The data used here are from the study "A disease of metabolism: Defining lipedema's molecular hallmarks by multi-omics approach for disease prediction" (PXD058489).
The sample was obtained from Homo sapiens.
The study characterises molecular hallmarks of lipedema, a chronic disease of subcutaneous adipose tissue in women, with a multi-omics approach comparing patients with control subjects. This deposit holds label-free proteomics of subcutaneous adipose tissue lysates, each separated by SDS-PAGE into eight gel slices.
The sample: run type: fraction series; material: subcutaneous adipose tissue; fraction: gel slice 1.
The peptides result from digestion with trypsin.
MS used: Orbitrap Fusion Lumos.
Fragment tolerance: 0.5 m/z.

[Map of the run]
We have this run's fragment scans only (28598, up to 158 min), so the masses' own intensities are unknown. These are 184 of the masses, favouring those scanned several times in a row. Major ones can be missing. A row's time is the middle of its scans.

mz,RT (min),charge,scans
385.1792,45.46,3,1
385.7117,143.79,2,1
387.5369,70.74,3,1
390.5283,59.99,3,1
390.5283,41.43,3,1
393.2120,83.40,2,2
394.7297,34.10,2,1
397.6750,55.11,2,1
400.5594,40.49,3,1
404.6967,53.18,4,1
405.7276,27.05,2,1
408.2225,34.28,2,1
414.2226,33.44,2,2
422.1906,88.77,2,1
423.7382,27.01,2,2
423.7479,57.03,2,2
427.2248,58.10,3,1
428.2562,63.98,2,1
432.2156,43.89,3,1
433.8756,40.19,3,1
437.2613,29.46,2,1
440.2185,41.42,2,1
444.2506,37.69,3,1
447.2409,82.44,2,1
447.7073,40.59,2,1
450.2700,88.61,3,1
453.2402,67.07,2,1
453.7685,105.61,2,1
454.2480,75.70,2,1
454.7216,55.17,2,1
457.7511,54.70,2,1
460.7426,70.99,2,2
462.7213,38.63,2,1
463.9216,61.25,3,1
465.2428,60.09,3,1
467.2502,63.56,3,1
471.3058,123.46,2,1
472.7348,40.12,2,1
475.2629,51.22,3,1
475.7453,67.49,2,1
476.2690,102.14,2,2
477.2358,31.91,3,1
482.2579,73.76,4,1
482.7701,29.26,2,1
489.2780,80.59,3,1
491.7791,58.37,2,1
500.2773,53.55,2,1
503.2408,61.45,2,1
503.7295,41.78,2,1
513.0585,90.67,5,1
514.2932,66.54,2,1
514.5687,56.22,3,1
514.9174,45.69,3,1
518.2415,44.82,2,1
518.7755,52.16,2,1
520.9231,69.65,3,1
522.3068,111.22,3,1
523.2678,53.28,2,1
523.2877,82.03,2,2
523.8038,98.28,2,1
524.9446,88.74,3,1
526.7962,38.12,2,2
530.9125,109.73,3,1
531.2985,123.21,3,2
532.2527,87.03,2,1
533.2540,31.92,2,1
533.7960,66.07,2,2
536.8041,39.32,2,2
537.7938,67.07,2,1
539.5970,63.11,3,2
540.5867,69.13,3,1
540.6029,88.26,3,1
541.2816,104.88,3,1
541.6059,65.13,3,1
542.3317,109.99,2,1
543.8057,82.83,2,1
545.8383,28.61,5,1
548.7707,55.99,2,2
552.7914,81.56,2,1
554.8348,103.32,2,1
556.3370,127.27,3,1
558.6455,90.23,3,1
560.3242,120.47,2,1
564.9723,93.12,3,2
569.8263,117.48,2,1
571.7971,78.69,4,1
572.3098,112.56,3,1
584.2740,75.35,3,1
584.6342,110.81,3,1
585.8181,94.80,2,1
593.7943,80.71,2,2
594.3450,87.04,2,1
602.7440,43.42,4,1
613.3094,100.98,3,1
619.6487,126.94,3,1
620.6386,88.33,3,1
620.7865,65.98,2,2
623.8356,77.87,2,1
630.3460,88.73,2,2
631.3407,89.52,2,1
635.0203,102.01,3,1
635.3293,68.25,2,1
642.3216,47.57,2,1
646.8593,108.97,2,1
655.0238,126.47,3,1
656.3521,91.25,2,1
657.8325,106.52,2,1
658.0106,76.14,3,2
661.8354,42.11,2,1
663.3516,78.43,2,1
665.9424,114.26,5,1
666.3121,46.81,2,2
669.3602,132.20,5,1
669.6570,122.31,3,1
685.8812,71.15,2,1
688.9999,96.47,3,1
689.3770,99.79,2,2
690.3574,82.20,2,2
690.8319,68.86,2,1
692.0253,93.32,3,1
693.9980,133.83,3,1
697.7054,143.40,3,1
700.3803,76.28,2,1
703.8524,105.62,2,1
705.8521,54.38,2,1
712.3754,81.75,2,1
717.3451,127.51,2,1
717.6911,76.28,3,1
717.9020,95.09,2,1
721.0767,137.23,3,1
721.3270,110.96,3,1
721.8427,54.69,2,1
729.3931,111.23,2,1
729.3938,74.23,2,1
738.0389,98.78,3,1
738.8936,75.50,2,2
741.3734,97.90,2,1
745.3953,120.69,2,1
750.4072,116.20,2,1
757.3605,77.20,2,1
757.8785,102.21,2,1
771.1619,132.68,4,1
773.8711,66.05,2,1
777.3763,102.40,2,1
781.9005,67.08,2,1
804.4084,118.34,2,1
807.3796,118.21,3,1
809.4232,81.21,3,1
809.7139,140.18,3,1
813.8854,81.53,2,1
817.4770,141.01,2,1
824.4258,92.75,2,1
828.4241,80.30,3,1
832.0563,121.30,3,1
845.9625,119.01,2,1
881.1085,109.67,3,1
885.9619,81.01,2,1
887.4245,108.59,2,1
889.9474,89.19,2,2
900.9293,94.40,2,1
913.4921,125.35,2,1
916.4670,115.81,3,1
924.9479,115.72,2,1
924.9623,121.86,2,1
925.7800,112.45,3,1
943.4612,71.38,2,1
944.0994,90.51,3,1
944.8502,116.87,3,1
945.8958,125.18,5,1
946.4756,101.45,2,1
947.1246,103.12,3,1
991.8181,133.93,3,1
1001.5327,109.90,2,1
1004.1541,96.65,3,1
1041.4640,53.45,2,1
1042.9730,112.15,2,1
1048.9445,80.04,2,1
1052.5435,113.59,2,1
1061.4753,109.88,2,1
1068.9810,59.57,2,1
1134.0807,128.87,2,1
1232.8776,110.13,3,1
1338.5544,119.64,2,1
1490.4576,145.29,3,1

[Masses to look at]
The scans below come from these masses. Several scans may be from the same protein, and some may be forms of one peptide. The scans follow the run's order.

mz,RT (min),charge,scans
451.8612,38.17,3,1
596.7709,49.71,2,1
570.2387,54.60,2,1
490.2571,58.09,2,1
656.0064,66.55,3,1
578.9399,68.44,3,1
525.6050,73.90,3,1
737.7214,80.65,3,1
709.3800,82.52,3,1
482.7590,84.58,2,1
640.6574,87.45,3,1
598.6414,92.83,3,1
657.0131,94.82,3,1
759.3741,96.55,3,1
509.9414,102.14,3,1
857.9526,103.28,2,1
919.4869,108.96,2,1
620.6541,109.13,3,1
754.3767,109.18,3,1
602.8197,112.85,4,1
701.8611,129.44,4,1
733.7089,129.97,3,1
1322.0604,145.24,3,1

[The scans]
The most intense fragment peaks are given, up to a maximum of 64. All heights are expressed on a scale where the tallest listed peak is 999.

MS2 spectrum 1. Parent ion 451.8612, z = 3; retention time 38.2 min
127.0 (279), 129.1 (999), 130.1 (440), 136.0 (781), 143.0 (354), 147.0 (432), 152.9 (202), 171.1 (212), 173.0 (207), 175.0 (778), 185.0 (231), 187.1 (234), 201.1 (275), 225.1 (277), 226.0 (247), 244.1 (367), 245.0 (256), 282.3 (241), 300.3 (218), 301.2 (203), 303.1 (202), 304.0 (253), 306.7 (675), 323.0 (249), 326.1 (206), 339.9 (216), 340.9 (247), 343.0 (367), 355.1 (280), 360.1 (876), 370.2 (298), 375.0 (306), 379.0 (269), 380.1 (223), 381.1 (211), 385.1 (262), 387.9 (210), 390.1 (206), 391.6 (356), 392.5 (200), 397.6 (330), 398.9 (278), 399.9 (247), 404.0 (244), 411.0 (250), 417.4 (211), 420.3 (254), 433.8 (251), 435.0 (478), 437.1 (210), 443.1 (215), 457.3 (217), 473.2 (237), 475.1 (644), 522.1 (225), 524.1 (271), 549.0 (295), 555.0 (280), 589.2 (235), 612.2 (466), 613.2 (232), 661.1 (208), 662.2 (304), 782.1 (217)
Assignments:
imm Y: 136.0
y1: 175.0
y2: 303.1
y5^2: 306.7
y3: 360.1
y7^2: 391.6
y8^2: 473.2
y4: 475.1
b4-17: 555.0
y5: 612.2
y5 iso1: 613.2
Proposed peptide: M(ox)NM(ox)YGLHDGQR (confidence 0.99)
From: Tenascin-X (TNXB, P22105)

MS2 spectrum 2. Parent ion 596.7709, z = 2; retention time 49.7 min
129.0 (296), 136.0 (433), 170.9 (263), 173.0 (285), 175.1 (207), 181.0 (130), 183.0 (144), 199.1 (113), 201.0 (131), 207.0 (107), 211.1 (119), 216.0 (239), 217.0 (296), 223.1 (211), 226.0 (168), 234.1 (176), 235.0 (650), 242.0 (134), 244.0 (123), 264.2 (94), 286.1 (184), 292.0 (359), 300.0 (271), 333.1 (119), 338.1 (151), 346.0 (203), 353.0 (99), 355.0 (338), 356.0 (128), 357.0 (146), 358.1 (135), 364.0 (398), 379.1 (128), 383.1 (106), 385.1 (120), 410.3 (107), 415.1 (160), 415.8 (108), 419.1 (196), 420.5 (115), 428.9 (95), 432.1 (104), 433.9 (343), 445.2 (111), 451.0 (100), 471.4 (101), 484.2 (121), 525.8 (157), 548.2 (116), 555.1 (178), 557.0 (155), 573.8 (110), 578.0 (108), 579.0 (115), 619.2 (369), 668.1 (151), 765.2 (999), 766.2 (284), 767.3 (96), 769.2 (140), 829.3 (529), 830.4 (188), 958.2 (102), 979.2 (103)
Assignments:
y1: 175.1
a2: 207.0
b2-18: 217.0
b2: 235.0
b3-18: 346.0
b3: 364.0
y3: 419.1
y4: 548.2
y5: 619.2
y7: 829.3
y7 iso1: 830.4
y8: 958.2
Proposed peptide: M(ox)SEPIAEPM(ox)R (confidence 0.99)
From: Hormone-sensitive lipase (LIPE, Q05469)

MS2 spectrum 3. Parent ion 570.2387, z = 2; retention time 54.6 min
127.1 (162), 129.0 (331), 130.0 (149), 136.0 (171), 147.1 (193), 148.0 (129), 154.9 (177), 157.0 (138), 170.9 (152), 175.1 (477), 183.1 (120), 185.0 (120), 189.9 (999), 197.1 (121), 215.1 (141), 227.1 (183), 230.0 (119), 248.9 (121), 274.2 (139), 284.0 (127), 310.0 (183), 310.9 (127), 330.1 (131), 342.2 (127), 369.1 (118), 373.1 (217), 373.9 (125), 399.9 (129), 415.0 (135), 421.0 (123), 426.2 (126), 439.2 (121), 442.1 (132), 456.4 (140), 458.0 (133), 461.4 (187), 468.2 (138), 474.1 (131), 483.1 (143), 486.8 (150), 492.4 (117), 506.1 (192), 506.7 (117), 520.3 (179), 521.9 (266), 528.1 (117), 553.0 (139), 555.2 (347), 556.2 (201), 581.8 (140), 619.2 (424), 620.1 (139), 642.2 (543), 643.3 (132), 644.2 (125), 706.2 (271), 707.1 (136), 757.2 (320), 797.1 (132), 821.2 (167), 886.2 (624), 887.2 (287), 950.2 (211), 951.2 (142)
Assignments:
y1-18: 157.0
y1: 175.1
b1: 189.9
y5^2: 310.0
y3: 421.0
y5: 619.2
y5 iso1: 620.1
y6: 706.2
y6 iso1: 707.1
y7: 821.2
y8: 950.2
y8 iso1: 951.2
Proposed peptide: (ac)-M(ox)EDSPTM(ox)VR (confidence 0.99)
From: Urea transporter 1 (SLC14A1, Q13336)

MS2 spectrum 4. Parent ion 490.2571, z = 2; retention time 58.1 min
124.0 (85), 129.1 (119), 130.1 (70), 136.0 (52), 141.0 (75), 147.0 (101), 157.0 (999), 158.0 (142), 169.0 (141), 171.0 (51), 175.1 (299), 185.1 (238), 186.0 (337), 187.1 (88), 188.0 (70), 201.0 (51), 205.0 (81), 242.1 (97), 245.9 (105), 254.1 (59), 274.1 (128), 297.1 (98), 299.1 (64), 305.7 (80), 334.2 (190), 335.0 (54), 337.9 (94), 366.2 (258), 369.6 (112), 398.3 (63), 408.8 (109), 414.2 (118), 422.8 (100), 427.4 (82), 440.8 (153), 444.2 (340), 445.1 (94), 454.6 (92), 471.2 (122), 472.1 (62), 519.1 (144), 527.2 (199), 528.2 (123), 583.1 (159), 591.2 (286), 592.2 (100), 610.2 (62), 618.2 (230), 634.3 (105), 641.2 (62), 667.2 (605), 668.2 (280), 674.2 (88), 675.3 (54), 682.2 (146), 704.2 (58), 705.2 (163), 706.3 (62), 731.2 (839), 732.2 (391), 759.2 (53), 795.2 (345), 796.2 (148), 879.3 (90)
Assignments:
a2 or y1-18: 157.0
y1: 175.1
b2: 185.1
b3: 242.1
y2: 274.1
y6^2: 369.6
y7^2: 398.3
y4: 444.2
y4 iso1: 445.1
y5: 591.2
y5 iso1: 592.2
b7: 706.3
y7: 795.2
y7 iso1: 796.2
Proposed peptide: ALGM(ox)M(ox)GLVR (confidence 0.99)
From: Hormone-sensitive lipase (LIPE, Q05469)

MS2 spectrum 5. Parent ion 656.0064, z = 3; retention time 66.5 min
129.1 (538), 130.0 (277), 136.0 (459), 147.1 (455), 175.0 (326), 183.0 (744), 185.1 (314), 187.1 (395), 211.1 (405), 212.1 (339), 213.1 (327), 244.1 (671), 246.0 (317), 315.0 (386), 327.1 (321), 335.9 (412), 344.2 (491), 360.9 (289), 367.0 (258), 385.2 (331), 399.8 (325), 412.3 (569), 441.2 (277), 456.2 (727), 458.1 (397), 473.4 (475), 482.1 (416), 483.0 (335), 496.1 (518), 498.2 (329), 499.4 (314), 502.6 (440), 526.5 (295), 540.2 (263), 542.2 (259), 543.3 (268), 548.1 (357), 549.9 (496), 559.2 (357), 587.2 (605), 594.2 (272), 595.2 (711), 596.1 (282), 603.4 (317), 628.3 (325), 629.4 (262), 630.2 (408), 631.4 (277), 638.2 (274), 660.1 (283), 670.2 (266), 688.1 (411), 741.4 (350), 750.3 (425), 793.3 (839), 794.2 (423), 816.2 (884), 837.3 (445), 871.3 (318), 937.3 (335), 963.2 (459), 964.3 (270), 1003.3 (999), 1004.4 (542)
Assignments:
imm Y: 136.0
y1: 147.1
b2: 244.1
y2: 246.0
b4-18: 441.2
y4: 456.2
b9^2: 482.1
y9^2: 502.6
y5: 543.3
b6 or b11^2: 587.2
y6: 630.2
b7-18: 670.2
b7: 688.1
y7: 793.3
y7 iso1: 794.2
b8: 816.2
b9: 963.2
b9 iso1: 964.3
y9: 1003.3
y9 iso1: 1004.4
Proposed peptide: RSSQGATQM(ox)PLYSSPIVK (confidence 0.99)
From: Hormone-sensitive lipase (LIPE, Q05469)

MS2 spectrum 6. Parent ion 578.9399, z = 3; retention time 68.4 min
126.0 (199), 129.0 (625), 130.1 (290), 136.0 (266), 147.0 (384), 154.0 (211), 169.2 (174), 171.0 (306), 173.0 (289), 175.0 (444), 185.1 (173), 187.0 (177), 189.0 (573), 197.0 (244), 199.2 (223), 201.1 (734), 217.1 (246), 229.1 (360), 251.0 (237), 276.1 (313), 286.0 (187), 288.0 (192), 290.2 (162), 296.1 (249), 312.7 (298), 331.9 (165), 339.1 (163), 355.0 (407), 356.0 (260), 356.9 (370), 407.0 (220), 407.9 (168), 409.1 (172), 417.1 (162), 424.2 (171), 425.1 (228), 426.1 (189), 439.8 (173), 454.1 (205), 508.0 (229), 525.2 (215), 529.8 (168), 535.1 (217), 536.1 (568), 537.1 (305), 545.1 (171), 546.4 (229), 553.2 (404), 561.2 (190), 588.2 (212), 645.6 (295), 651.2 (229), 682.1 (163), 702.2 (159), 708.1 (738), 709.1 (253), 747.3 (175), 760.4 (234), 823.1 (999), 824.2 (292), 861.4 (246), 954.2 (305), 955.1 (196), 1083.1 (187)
Assignments: nothing assigned
Proposed peptide: not identified

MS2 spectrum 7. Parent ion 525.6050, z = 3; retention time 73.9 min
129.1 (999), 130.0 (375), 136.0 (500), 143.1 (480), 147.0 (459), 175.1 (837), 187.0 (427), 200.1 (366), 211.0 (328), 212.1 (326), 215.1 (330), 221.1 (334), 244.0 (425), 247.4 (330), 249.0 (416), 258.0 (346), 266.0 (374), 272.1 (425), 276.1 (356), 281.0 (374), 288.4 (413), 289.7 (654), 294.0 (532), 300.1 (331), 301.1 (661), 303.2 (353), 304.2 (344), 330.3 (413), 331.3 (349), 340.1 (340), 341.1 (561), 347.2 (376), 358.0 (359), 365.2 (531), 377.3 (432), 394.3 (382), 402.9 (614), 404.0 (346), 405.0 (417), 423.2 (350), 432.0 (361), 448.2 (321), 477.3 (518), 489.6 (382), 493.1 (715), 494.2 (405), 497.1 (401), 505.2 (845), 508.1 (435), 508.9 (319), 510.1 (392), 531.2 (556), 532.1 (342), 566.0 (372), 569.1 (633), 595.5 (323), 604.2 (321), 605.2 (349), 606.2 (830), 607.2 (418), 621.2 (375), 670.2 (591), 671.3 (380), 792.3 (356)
Assignments:
y1: 147.0
a2: 200.1
y2: 294.0
b3: 365.2
b4: 493.1
y4: 569.1
b5 or y10^2: 606.2
y5: 670.2
b7: 792.3
Proposed peptide: LNHQLEGLTFQM(ox)K (confidence 0.98)
From: Apolipoprotein A-IV (APOA4, P06727)

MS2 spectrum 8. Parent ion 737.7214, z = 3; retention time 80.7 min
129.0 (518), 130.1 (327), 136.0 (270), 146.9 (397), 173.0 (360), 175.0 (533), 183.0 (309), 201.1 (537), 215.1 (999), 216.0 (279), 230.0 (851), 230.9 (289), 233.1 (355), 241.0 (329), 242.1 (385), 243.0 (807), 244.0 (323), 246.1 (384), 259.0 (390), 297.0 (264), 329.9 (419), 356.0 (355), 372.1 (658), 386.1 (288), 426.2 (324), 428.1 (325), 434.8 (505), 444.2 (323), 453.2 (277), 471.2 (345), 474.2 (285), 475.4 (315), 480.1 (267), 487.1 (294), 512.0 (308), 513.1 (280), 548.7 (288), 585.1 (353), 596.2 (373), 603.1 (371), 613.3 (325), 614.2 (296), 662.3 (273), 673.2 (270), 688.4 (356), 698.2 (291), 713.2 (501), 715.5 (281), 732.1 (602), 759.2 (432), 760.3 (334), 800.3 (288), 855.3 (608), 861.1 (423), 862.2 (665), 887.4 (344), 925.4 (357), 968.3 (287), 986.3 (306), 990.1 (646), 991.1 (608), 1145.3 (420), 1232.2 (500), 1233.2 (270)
Assignments:
y1: 175.0
y2: 246.1
b2: 259.0
b3: 372.1
b4: 487.1
y12^2: 548.7
b12-18^2: 613.3
b8: 887.4
Proposed peptide: EELDELTGEVAGGGTPLLIAAR (confidence 0.99)
From: Protein fem-1 homolog A (FEM1A, Q9BSK4)

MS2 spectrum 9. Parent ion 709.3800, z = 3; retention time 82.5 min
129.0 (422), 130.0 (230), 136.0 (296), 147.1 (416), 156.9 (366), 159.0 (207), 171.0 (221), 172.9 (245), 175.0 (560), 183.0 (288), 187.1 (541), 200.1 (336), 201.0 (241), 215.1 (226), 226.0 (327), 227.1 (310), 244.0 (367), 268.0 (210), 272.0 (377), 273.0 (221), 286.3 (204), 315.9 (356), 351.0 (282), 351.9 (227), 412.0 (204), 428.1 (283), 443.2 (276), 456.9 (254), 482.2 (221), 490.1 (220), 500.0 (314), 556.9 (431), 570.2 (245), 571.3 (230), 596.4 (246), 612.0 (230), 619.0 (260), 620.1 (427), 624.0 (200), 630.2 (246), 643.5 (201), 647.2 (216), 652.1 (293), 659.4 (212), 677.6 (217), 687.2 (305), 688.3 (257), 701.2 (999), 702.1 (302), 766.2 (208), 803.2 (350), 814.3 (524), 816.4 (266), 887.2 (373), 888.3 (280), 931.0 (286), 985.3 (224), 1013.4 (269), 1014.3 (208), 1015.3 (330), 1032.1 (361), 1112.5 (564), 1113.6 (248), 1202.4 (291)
Assignments:
a1 or y1-18: 129.0
y1: 147.1
b2-18: 226.0
b2: 244.0
b7^2: 351.0
b4-18: 412.0
b9^2: 443.2
y11^2: 556.9
y6: 620.1
b6: 630.2
y13-18^2: 647.2
b7: 701.2
b7 iso1: 702.1
b8: 814.3
y9: 887.2
b10: 1013.4
b10 iso1: 1014.3
y10: 1015.3
y11: 1112.5
y11 iso1: 1113.6
Proposed peptide: RSVSEAALAQPQGPLGTDSLK via the M+1 peak (confidence 0.99)
From: Hormone-sensitive lipase (LIPE, Q05469)

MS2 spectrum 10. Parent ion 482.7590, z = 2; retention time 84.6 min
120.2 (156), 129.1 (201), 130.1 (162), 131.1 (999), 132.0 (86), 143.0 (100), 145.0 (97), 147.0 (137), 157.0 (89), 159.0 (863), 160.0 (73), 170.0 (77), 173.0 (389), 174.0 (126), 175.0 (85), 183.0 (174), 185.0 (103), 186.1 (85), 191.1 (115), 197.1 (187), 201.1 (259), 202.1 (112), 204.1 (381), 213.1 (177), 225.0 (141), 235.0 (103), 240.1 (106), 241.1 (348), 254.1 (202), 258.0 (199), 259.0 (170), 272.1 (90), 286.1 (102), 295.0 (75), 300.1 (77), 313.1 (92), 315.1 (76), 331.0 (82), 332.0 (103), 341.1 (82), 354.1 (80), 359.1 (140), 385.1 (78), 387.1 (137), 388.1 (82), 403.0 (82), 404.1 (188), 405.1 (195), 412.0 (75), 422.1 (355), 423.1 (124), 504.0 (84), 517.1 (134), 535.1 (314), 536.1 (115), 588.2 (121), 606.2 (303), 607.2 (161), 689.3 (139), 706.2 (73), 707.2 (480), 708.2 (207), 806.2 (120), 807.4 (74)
Assignments: nothing assigned
Proposed peptide: no reliable match

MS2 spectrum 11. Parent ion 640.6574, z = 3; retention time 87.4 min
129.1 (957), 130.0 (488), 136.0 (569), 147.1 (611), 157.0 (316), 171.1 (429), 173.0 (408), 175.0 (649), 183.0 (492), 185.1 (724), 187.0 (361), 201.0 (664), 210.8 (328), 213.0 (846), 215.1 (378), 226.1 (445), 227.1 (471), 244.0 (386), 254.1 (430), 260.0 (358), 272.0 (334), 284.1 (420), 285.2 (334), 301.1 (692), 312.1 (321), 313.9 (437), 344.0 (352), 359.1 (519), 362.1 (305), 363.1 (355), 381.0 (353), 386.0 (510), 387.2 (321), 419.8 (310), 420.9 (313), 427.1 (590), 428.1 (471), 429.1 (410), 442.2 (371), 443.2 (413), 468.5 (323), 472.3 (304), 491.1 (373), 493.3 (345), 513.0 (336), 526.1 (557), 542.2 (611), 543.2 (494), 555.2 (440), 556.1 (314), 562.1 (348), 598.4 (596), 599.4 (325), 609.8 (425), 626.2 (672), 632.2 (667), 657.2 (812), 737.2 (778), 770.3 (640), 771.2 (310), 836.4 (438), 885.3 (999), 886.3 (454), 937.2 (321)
Assignments:
y1: 147.1
a2 or b3^2: 157.0
y2: 244.0
y3: 301.1
y4: 429.1
y8^2: 443.2
b8^2: 468.5
y5: 542.2
b6-98: 626.2
b11^2: 632.2
y6: 657.2
y7: 770.3
y7 iso1: 771.2
y8: 885.3
y8 iso1: 886.3
Proposed peptide: AP(ox)KMS(ph)LPDVDLDLKGPK (confidence 0.45) / APKM(ox)S(ph)LPDVDLDLKGPK (confidence 0.45)
From: Neuroblast differentiation-associated protein AHNAK (AHNAK, Q09666)

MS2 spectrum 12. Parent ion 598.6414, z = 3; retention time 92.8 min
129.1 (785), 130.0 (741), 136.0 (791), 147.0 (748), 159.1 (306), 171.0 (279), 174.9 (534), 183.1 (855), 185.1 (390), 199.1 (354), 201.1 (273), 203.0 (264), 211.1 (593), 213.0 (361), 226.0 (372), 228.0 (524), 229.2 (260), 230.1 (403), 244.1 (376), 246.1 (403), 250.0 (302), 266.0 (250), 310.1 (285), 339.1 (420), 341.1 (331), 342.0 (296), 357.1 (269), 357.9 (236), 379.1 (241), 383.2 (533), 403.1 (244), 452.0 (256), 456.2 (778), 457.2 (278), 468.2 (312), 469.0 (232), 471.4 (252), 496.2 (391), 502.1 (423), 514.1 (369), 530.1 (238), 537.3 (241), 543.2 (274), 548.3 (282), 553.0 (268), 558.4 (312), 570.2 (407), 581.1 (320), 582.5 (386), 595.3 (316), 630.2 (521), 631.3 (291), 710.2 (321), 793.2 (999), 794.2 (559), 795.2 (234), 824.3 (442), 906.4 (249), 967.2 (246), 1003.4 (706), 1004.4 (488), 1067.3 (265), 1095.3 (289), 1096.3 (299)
Compared with scan 5, the neutral mass is about 172.10 Da lighter. Shared peaks include scan 5's y1, y2, y4, y5, y6, y7, y9 and y9^2.
Assignments:
imm Y: 136.0
y1: 147.0
b2: 174.9
y2-18: 228.0
y2: 246.1
y3-18: 341.1
y4: 456.2
y4 iso1: 457.2
y9^2: 502.1
y5: 543.2
y6: 630.2
y7: 793.2
y7 iso1: 794.2
b16^2: 824.3
y8: 906.4
y9: 1003.4
y9 iso1: 1004.4
Proposed peptide: SSQGATQMPLYSSPIVK (confidence 0.99)
From: Hormone-sensitive lipase (LIPE, Q05469)

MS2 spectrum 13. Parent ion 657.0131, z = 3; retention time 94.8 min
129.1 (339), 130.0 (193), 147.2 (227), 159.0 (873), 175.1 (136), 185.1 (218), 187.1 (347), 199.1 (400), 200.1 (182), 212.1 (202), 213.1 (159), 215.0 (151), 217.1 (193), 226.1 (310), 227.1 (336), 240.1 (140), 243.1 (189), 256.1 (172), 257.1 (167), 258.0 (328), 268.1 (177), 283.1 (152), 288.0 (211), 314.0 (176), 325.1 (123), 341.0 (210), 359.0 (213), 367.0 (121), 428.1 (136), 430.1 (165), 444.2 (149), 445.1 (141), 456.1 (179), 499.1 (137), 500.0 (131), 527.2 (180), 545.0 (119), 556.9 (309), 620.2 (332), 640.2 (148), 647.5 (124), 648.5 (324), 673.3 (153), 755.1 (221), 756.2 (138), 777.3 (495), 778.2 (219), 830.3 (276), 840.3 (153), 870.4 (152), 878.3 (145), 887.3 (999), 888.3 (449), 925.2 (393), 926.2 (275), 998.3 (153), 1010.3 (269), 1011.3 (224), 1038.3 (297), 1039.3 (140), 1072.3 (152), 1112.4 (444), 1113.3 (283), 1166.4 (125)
Assignments:
y1-18: 129.1
y1: 147.2
a2: 159.0
b2: 187.1
b3-18: 256.1
y7^2: 367.0
y9^2 or y4-18: 444.2
b5-18: 456.1
b6-18: 527.2
b6: 545.0
y11^2: 556.9
y6: 620.2
b7-18: 640.2
y8: 830.3
b9-17: 840.3
y9: 887.3
y9 iso1: 888.3
y11: 1112.4
y11 iso1: 1113.3
Proposed peptide: SVSEAALAQPQGPLGTDSLK (confidence 0.90)
From: Hormone-sensitive lipase (LIPE, Q05469)

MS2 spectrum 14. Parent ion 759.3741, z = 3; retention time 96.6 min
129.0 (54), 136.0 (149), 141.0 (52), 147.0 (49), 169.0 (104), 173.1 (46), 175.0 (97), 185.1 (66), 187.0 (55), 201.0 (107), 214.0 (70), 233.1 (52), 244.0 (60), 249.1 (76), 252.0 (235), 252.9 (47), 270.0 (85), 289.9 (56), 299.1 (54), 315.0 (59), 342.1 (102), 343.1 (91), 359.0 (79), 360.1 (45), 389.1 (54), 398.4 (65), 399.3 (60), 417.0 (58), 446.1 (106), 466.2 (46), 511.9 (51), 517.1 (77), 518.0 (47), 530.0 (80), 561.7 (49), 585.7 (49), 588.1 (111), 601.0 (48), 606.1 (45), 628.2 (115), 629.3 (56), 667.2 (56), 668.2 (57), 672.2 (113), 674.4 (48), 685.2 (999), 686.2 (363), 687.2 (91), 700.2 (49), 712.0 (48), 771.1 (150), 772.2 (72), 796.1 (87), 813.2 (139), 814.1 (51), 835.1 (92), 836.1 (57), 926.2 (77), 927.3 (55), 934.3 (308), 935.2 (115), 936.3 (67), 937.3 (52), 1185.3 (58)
Assignments:
imm Y: 136.0
a2: 169.0
y1: 175.0
y2-18: 244.0
y3-17: 342.1
y3: 359.0
y4: 446.1
y5: 517.1
y6: 588.1
y7-17: 668.2
a7 or y13^2: 672.2
y7: 685.2
y7 iso1: 686.2
b7: 700.2
b8: 771.1
b8 iso1: 772.2
b15^2 or y8-17: 796.1
y8: 813.2
y8 iso1: 814.1
b9: 934.3
b9 iso1: 935.2
b12-18: 1185.3
Proposed peptide: VPDGIM(ox)AAYPATM(ox)LQPAASPSR (confidence 0.99)
From: Hormone-sensitive lipase (LIPE, Q05469)

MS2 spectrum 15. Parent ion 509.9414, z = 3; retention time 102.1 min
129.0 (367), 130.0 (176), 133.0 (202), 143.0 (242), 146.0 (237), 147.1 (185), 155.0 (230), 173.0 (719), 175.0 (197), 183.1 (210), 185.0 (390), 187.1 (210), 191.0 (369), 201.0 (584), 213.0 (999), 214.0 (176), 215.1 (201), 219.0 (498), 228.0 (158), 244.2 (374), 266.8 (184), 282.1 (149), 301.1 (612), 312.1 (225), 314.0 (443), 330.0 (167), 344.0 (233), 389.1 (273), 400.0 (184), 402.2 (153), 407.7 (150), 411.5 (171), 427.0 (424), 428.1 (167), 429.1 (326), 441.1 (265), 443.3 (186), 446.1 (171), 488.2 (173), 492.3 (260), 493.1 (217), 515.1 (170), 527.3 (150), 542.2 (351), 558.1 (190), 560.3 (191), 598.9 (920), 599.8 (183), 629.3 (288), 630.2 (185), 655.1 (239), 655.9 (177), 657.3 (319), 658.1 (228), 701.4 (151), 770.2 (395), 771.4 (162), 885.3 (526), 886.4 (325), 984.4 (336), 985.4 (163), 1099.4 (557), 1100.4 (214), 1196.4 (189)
Assignments:
y1-18: 129.0
a2: 191.0
y4^2 or b4^2: 215.1
b2: 219.0
y2: 244.2
y3: 301.1
b3-18: 314.0
b8-18^2: 427.0
y4 or b4: 429.1
y8^2: 443.3
y5: 542.2
y11^2: 598.9
y12^2: 655.1
y6: 657.3
y7: 770.2
y8: 885.3
y8 iso1: 886.4
y9: 984.4
y9 iso1: 985.4
b10 or y10: 1099.4
y11: 1196.4
Proposed peptide: MSLPDVDLDLKGPK (confidence 0.99)
From: Neuroblast differentiation-associated protein AHNAK (AHNAK, Q09666)

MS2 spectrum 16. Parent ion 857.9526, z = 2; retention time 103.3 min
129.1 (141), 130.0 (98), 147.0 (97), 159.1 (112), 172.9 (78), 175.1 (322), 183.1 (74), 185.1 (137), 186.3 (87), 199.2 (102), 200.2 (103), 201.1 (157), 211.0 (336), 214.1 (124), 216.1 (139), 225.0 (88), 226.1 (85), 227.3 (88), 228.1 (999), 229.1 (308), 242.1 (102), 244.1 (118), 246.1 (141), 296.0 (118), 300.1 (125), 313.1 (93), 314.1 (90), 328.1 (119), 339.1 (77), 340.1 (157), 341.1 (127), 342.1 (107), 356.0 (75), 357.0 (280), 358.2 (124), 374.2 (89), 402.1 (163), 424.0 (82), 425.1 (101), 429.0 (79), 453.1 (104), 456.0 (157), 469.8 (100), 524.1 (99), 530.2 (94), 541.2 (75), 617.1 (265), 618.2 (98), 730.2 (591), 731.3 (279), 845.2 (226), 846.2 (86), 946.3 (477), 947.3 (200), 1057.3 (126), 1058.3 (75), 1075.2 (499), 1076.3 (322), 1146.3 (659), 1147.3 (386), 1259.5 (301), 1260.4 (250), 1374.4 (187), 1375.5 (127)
Assignments:
y1: 175.1
b2-17: 211.0
b2: 228.1
y2: 246.1
a3: 313.1
y3-17: 328.1
y4: 402.1
b4: 456.0
y5: 530.2
a5: 541.2
y6: 617.1
y6 iso1: 618.2
y7: 730.2
y7 iso1: 731.3
y8: 845.2
y8 iso1: 846.2
y9: 946.3
y9 iso1: 947.3
y10-18: 1057.3
y10: 1075.2
y10 iso1: 1076.3
y11: 1146.3
y11 iso1: 1147.3
y12: 1259.5
y12 iso1: 1260.4
y13: 1374.4
y13 iso1: 1375.5
Proposed peptide: VQLDLAETDLSQGVAR (confidence 0.99)
From: Extended synaptotagmin-1 (ESYT1, Q9BSJ8)

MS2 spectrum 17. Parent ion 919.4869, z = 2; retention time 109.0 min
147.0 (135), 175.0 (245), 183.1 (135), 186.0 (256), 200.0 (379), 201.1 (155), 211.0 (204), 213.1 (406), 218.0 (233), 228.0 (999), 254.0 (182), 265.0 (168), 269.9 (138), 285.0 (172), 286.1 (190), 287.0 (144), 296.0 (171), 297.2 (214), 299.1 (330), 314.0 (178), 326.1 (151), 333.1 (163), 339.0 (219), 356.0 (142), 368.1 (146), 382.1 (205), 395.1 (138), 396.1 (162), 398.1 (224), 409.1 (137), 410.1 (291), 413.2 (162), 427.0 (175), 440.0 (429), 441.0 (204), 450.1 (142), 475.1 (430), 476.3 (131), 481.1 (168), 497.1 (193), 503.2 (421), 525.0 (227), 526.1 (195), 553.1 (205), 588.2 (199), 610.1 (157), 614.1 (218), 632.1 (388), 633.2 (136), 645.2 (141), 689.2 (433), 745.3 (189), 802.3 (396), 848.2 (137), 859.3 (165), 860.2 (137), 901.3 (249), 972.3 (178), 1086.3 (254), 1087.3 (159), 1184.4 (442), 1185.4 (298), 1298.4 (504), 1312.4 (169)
Assignments:
y1: 147.0
a2: 200.0
b2-17: 211.0
y2: 218.0
b2: 228.0
b3: 299.1
y3: 333.1
b4-18: 395.1
b4-17: 396.1
b4: 413.2
y5: 503.2
y6: 632.1
y6 iso1: 633.2
y7: 745.3
y8: 859.3
y9: 972.3
y11: 1184.4
y11 iso1: 1185.4
Proposed peptide: VQANLGAPDINIEGLDAK (confidence 0.99)
From: Neuroblast differentiation-associated protein AHNAK (AHNAK, Q09666)

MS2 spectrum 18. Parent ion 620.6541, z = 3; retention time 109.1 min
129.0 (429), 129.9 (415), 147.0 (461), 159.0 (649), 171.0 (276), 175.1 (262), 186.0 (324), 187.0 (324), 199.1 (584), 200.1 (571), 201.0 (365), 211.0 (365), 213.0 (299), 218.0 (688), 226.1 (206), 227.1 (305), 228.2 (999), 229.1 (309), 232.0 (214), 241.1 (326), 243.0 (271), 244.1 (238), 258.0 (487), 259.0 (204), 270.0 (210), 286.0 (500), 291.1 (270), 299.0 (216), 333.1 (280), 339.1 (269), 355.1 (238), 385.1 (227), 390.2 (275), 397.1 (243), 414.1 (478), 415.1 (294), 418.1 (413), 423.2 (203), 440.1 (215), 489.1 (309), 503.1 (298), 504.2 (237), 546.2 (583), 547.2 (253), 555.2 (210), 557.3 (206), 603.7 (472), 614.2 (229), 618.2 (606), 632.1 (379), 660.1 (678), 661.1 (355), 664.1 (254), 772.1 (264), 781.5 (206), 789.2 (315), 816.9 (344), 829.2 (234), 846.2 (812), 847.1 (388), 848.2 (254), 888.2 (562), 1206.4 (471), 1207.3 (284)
Assignments: nothing assigned
Proposed peptide: not identified

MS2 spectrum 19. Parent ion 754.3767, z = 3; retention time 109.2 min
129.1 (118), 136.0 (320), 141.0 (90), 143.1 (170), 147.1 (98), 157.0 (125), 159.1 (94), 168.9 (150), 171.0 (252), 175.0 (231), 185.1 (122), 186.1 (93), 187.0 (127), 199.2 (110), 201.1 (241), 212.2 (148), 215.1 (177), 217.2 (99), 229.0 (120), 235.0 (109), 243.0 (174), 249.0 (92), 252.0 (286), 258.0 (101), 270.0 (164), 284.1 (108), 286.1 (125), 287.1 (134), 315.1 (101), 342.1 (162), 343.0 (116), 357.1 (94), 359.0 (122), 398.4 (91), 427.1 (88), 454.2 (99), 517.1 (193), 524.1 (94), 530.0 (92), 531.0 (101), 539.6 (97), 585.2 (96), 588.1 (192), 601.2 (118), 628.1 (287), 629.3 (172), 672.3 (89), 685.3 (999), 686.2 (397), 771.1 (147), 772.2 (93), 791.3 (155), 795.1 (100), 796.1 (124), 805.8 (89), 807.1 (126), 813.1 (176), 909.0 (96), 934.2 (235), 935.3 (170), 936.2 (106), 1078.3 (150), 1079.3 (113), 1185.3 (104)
Assignments:
imm Y: 136.0
a2: 168.9
y1: 175.0
y3: 359.0
y5: 517.1
y6: 588.1
y7: 685.3
y7 iso1: 686.2
b8: 771.1
b8 iso1: 772.2
y8-18: 795.1
y8: 813.1
b9: 934.2
b9 iso1: 935.3
Proposed peptide: VPDGIM(ox)AAYPATMLQPAASPSR via the M+1 peak (confidence 0.85) / none of these (confidence 0.15)
From: Hormone-sensitive lipase (LIPE, Q05469)

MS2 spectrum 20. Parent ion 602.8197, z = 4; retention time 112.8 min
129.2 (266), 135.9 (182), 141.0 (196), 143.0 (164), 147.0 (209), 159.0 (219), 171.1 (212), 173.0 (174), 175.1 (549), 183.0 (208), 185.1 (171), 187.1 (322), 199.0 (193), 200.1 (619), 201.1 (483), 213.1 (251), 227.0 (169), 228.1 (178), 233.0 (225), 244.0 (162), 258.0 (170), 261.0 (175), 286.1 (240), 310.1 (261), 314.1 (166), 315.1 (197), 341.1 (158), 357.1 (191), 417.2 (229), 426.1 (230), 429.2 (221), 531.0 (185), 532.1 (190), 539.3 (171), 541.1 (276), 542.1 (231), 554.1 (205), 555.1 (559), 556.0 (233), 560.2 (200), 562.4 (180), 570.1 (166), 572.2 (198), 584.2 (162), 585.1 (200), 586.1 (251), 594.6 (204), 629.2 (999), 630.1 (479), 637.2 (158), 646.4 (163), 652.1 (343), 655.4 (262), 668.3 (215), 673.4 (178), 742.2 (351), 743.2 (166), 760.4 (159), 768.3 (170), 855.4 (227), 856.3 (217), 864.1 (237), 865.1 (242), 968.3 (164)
Assignments:
imm Y: 135.9
y1: 175.1
b2-17: 227.0
b2: 244.0
y5^2: 315.1
y3: 417.2
a4: 429.2
y4: 532.1
b10-18^2: 562.4
b5: 572.2
y10^2: 585.1
y5: 629.2
y5 iso1: 630.1
b12-18^2: 655.4
y6: 742.2
y6 iso1: 743.2
y7: 855.4
Proposed peptide: QN(deam)GRDPPDPYVSLLLLPDKNR (confidence 0.95)
From: Extended synaptotagmin-1 (ESYT1, Q9BSJ8)

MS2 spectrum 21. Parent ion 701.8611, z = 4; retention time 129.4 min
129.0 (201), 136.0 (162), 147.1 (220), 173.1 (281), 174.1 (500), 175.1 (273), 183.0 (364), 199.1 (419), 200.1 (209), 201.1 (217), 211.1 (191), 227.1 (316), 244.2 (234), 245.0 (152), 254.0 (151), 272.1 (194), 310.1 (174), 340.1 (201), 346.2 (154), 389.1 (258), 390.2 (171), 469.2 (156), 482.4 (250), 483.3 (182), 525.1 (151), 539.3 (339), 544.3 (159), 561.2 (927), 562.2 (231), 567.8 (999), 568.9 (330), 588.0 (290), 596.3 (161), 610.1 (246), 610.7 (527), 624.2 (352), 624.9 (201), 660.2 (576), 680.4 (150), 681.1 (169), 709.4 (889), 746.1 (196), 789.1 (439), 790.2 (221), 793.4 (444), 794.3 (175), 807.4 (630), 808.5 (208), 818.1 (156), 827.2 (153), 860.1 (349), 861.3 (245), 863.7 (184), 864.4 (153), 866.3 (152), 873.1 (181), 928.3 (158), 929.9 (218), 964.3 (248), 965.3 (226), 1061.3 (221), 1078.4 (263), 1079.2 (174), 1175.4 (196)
Assignments:
a2: 183.0
b2: 211.1
y2: 244.2
b3: 310.1
b10^2: 539.3
b11^2: 596.3
y6: 610.1
b12^2: 660.2
b7: 746.1
y15^2: 807.4
b15^2: 863.7
y16^2: 864.4
b9-18: 928.3
y17^2: 929.9
y11: 1078.4
y11 iso1: 1079.2
Proposed peptide: IPVHQNGLSMNQM(ox)LM(ox)GLSPNVLPGPK (confidence 0.95)
From: Dachshund homolog 1 (DACH1, Q9UI36)

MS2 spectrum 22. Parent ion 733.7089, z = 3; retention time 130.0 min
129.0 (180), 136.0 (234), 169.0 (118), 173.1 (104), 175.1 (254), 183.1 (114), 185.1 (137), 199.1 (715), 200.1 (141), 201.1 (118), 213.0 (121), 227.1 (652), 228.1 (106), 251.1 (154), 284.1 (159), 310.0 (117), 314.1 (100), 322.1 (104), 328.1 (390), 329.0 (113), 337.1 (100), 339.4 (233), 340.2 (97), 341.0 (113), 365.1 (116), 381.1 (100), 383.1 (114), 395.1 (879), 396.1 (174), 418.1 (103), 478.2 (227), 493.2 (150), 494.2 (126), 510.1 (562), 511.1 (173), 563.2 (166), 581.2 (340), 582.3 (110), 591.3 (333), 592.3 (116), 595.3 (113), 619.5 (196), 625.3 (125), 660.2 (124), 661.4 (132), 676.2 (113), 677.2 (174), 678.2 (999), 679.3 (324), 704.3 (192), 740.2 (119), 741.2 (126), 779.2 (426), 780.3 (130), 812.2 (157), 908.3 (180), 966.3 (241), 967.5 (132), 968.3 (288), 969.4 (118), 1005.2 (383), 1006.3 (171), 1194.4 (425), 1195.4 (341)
Assignments:
imm Y: 136.0
y1: 175.1
a2: 199.1
b2: 227.1
b3: 284.1
b4-18: 365.1
b4: 383.1
y3: 395.1
y3 iso1: 396.1
y4: 510.1
y4 iso1: 511.1
a6 or y5-18: 563.2
y5: 581.2
y5 iso1: 582.3
b6: 591.3
b6 iso1: 592.3
y6-18: 660.2
y6: 678.2
y6 iso1: 679.3
b7: 704.3
y7: 779.2
y7 iso1: 780.3
y8: 908.3
y9: 1005.2
y9 iso1: 1006.3
b11: 1194.4
b11 iso1: 1195.4
Proposed peptide: LLGVAHLFDLDPETPAN(deam)GYR (confidence 0.90)
From: Hormone-sensitive lipase (LIPE, Q05469)

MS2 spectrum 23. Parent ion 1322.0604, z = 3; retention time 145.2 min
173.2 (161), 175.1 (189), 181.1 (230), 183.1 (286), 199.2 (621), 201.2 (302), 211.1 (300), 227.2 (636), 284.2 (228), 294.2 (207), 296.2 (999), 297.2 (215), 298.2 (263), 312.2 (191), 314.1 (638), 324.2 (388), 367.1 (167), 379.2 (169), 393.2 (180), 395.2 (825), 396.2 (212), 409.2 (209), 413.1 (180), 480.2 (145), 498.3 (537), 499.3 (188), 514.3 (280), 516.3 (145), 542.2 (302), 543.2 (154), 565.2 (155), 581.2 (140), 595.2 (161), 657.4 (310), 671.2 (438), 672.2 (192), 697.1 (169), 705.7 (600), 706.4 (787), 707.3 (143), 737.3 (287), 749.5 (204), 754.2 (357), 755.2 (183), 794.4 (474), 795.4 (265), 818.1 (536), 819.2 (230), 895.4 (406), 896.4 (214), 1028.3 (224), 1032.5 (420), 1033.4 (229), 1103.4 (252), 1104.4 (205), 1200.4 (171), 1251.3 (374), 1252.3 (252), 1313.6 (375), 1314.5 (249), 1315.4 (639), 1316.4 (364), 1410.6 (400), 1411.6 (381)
Assignments:
y1: 175.1
a2: 199.2
b2: 227.2
b3: 314.1
b4-18: 409.2
y5-18: 565.2
y13^2: 657.4
y7: 737.3
y15^2: 749.5
y8: 794.4
y8 iso1: 795.4
y9: 895.4
y9 iso1: 896.4
y10: 1032.5
y10 iso1: 1033.4
y13: 1313.6
y13 iso1: 1314.5
y14: 1410.6
y14 iso1: 1411.6
Proposed peptide: LLSLPPEAFEM(ox)PLTADPTLTVTISPPLAHTGPGPVLVR (confidence 0.90)
From: Hormone-sensitive lipase (LIPE, Q05469)

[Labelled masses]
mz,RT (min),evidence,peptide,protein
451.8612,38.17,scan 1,M(ox)NM(ox)YGLHDGQR,TNXB
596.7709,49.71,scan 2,M(ox)SEPIAEPM(ox)R,LIPE
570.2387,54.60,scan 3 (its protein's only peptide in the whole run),(ac)-M(ox)EDSPTM(ox)VR,SLC14A1 (rests on one peptide)
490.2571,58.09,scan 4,ALGM(ox)M(ox)GLVR,LIPE
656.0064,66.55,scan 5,RSSQGATQM(ox)PLYSSPIVK,LIPE
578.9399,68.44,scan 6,not assigned,-
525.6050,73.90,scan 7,LNHQLEGLTFQM(ox)K,APOA4
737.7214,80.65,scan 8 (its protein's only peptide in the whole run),EELDELTGEVAGGGTPLLIAAR,FEM1A (rests on one peptide)
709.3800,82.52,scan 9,RSVSEAALAQPQGPLGTDSLK via the M+1 peak,LIPE
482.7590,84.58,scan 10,not assigned,-
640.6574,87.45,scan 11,AP(ox)KMS(ph)LPDVDLDLKGPK (site uncertain),AHNAK
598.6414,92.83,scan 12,SSQGATQMPLYSSPIVK,LIPE
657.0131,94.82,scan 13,SVSEAALAQPQGPLGTDSLK,LIPE
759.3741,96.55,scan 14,VPDGIM(ox)AAYPATM(ox)LQPAASPSR,LIPE
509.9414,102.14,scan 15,MSLPDVDLDLKGPK,AHNAK
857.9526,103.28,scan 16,VQLDLAETDLSQGVAR,ESYT1
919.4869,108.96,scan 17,VQANLGAPDINIEGLDAK,AHNAK
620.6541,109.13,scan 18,not assigned,-
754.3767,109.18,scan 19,VPDGIM(ox)AAYPATMLQPAASPSR via the M+1 peak,LIPE
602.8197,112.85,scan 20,QN(deam)GRDPPDPYVSLLLLPDKNR,ESYT1
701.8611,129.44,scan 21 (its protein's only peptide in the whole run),IPVHQNGLSMNQM(ox)LM(ox)GLSPNVLPGPK,DACH1 (rests on one peptide)
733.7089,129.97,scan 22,LLGVAHLFDLDPETPAN(deam)GYR,LIPE
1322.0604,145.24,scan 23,LLSLPPEAFEM(ox)PLTADPTLTVTISPPLAHTGPGPVLVR,LIPE

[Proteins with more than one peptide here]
- Scans 2, 4, 5, 9, 12, 13, 14, 19, 22 and 23: 9 peptides of Hormone-sensitive lipase (LIPE, Q05469). These scans cover residues 355-374, 567-604, 745-766, 802-810, 842-872 and 949-966 of its 1076 residues.
- Scans 11, 15 and 17: 3 peptides of Neuroblast differentiation-associated protein AHNAK (AHNAK, Q09666). These scans cover residues 1064-1080 and 5164-5181 of its 5890 residues.
- Scans 16 and 20: 2 peptides of Extended synaptotagmin-1 (ESYT1, Q9BSJ8). These scans cover residues 1000-1020 and 1076-1091 of its 1104 residues.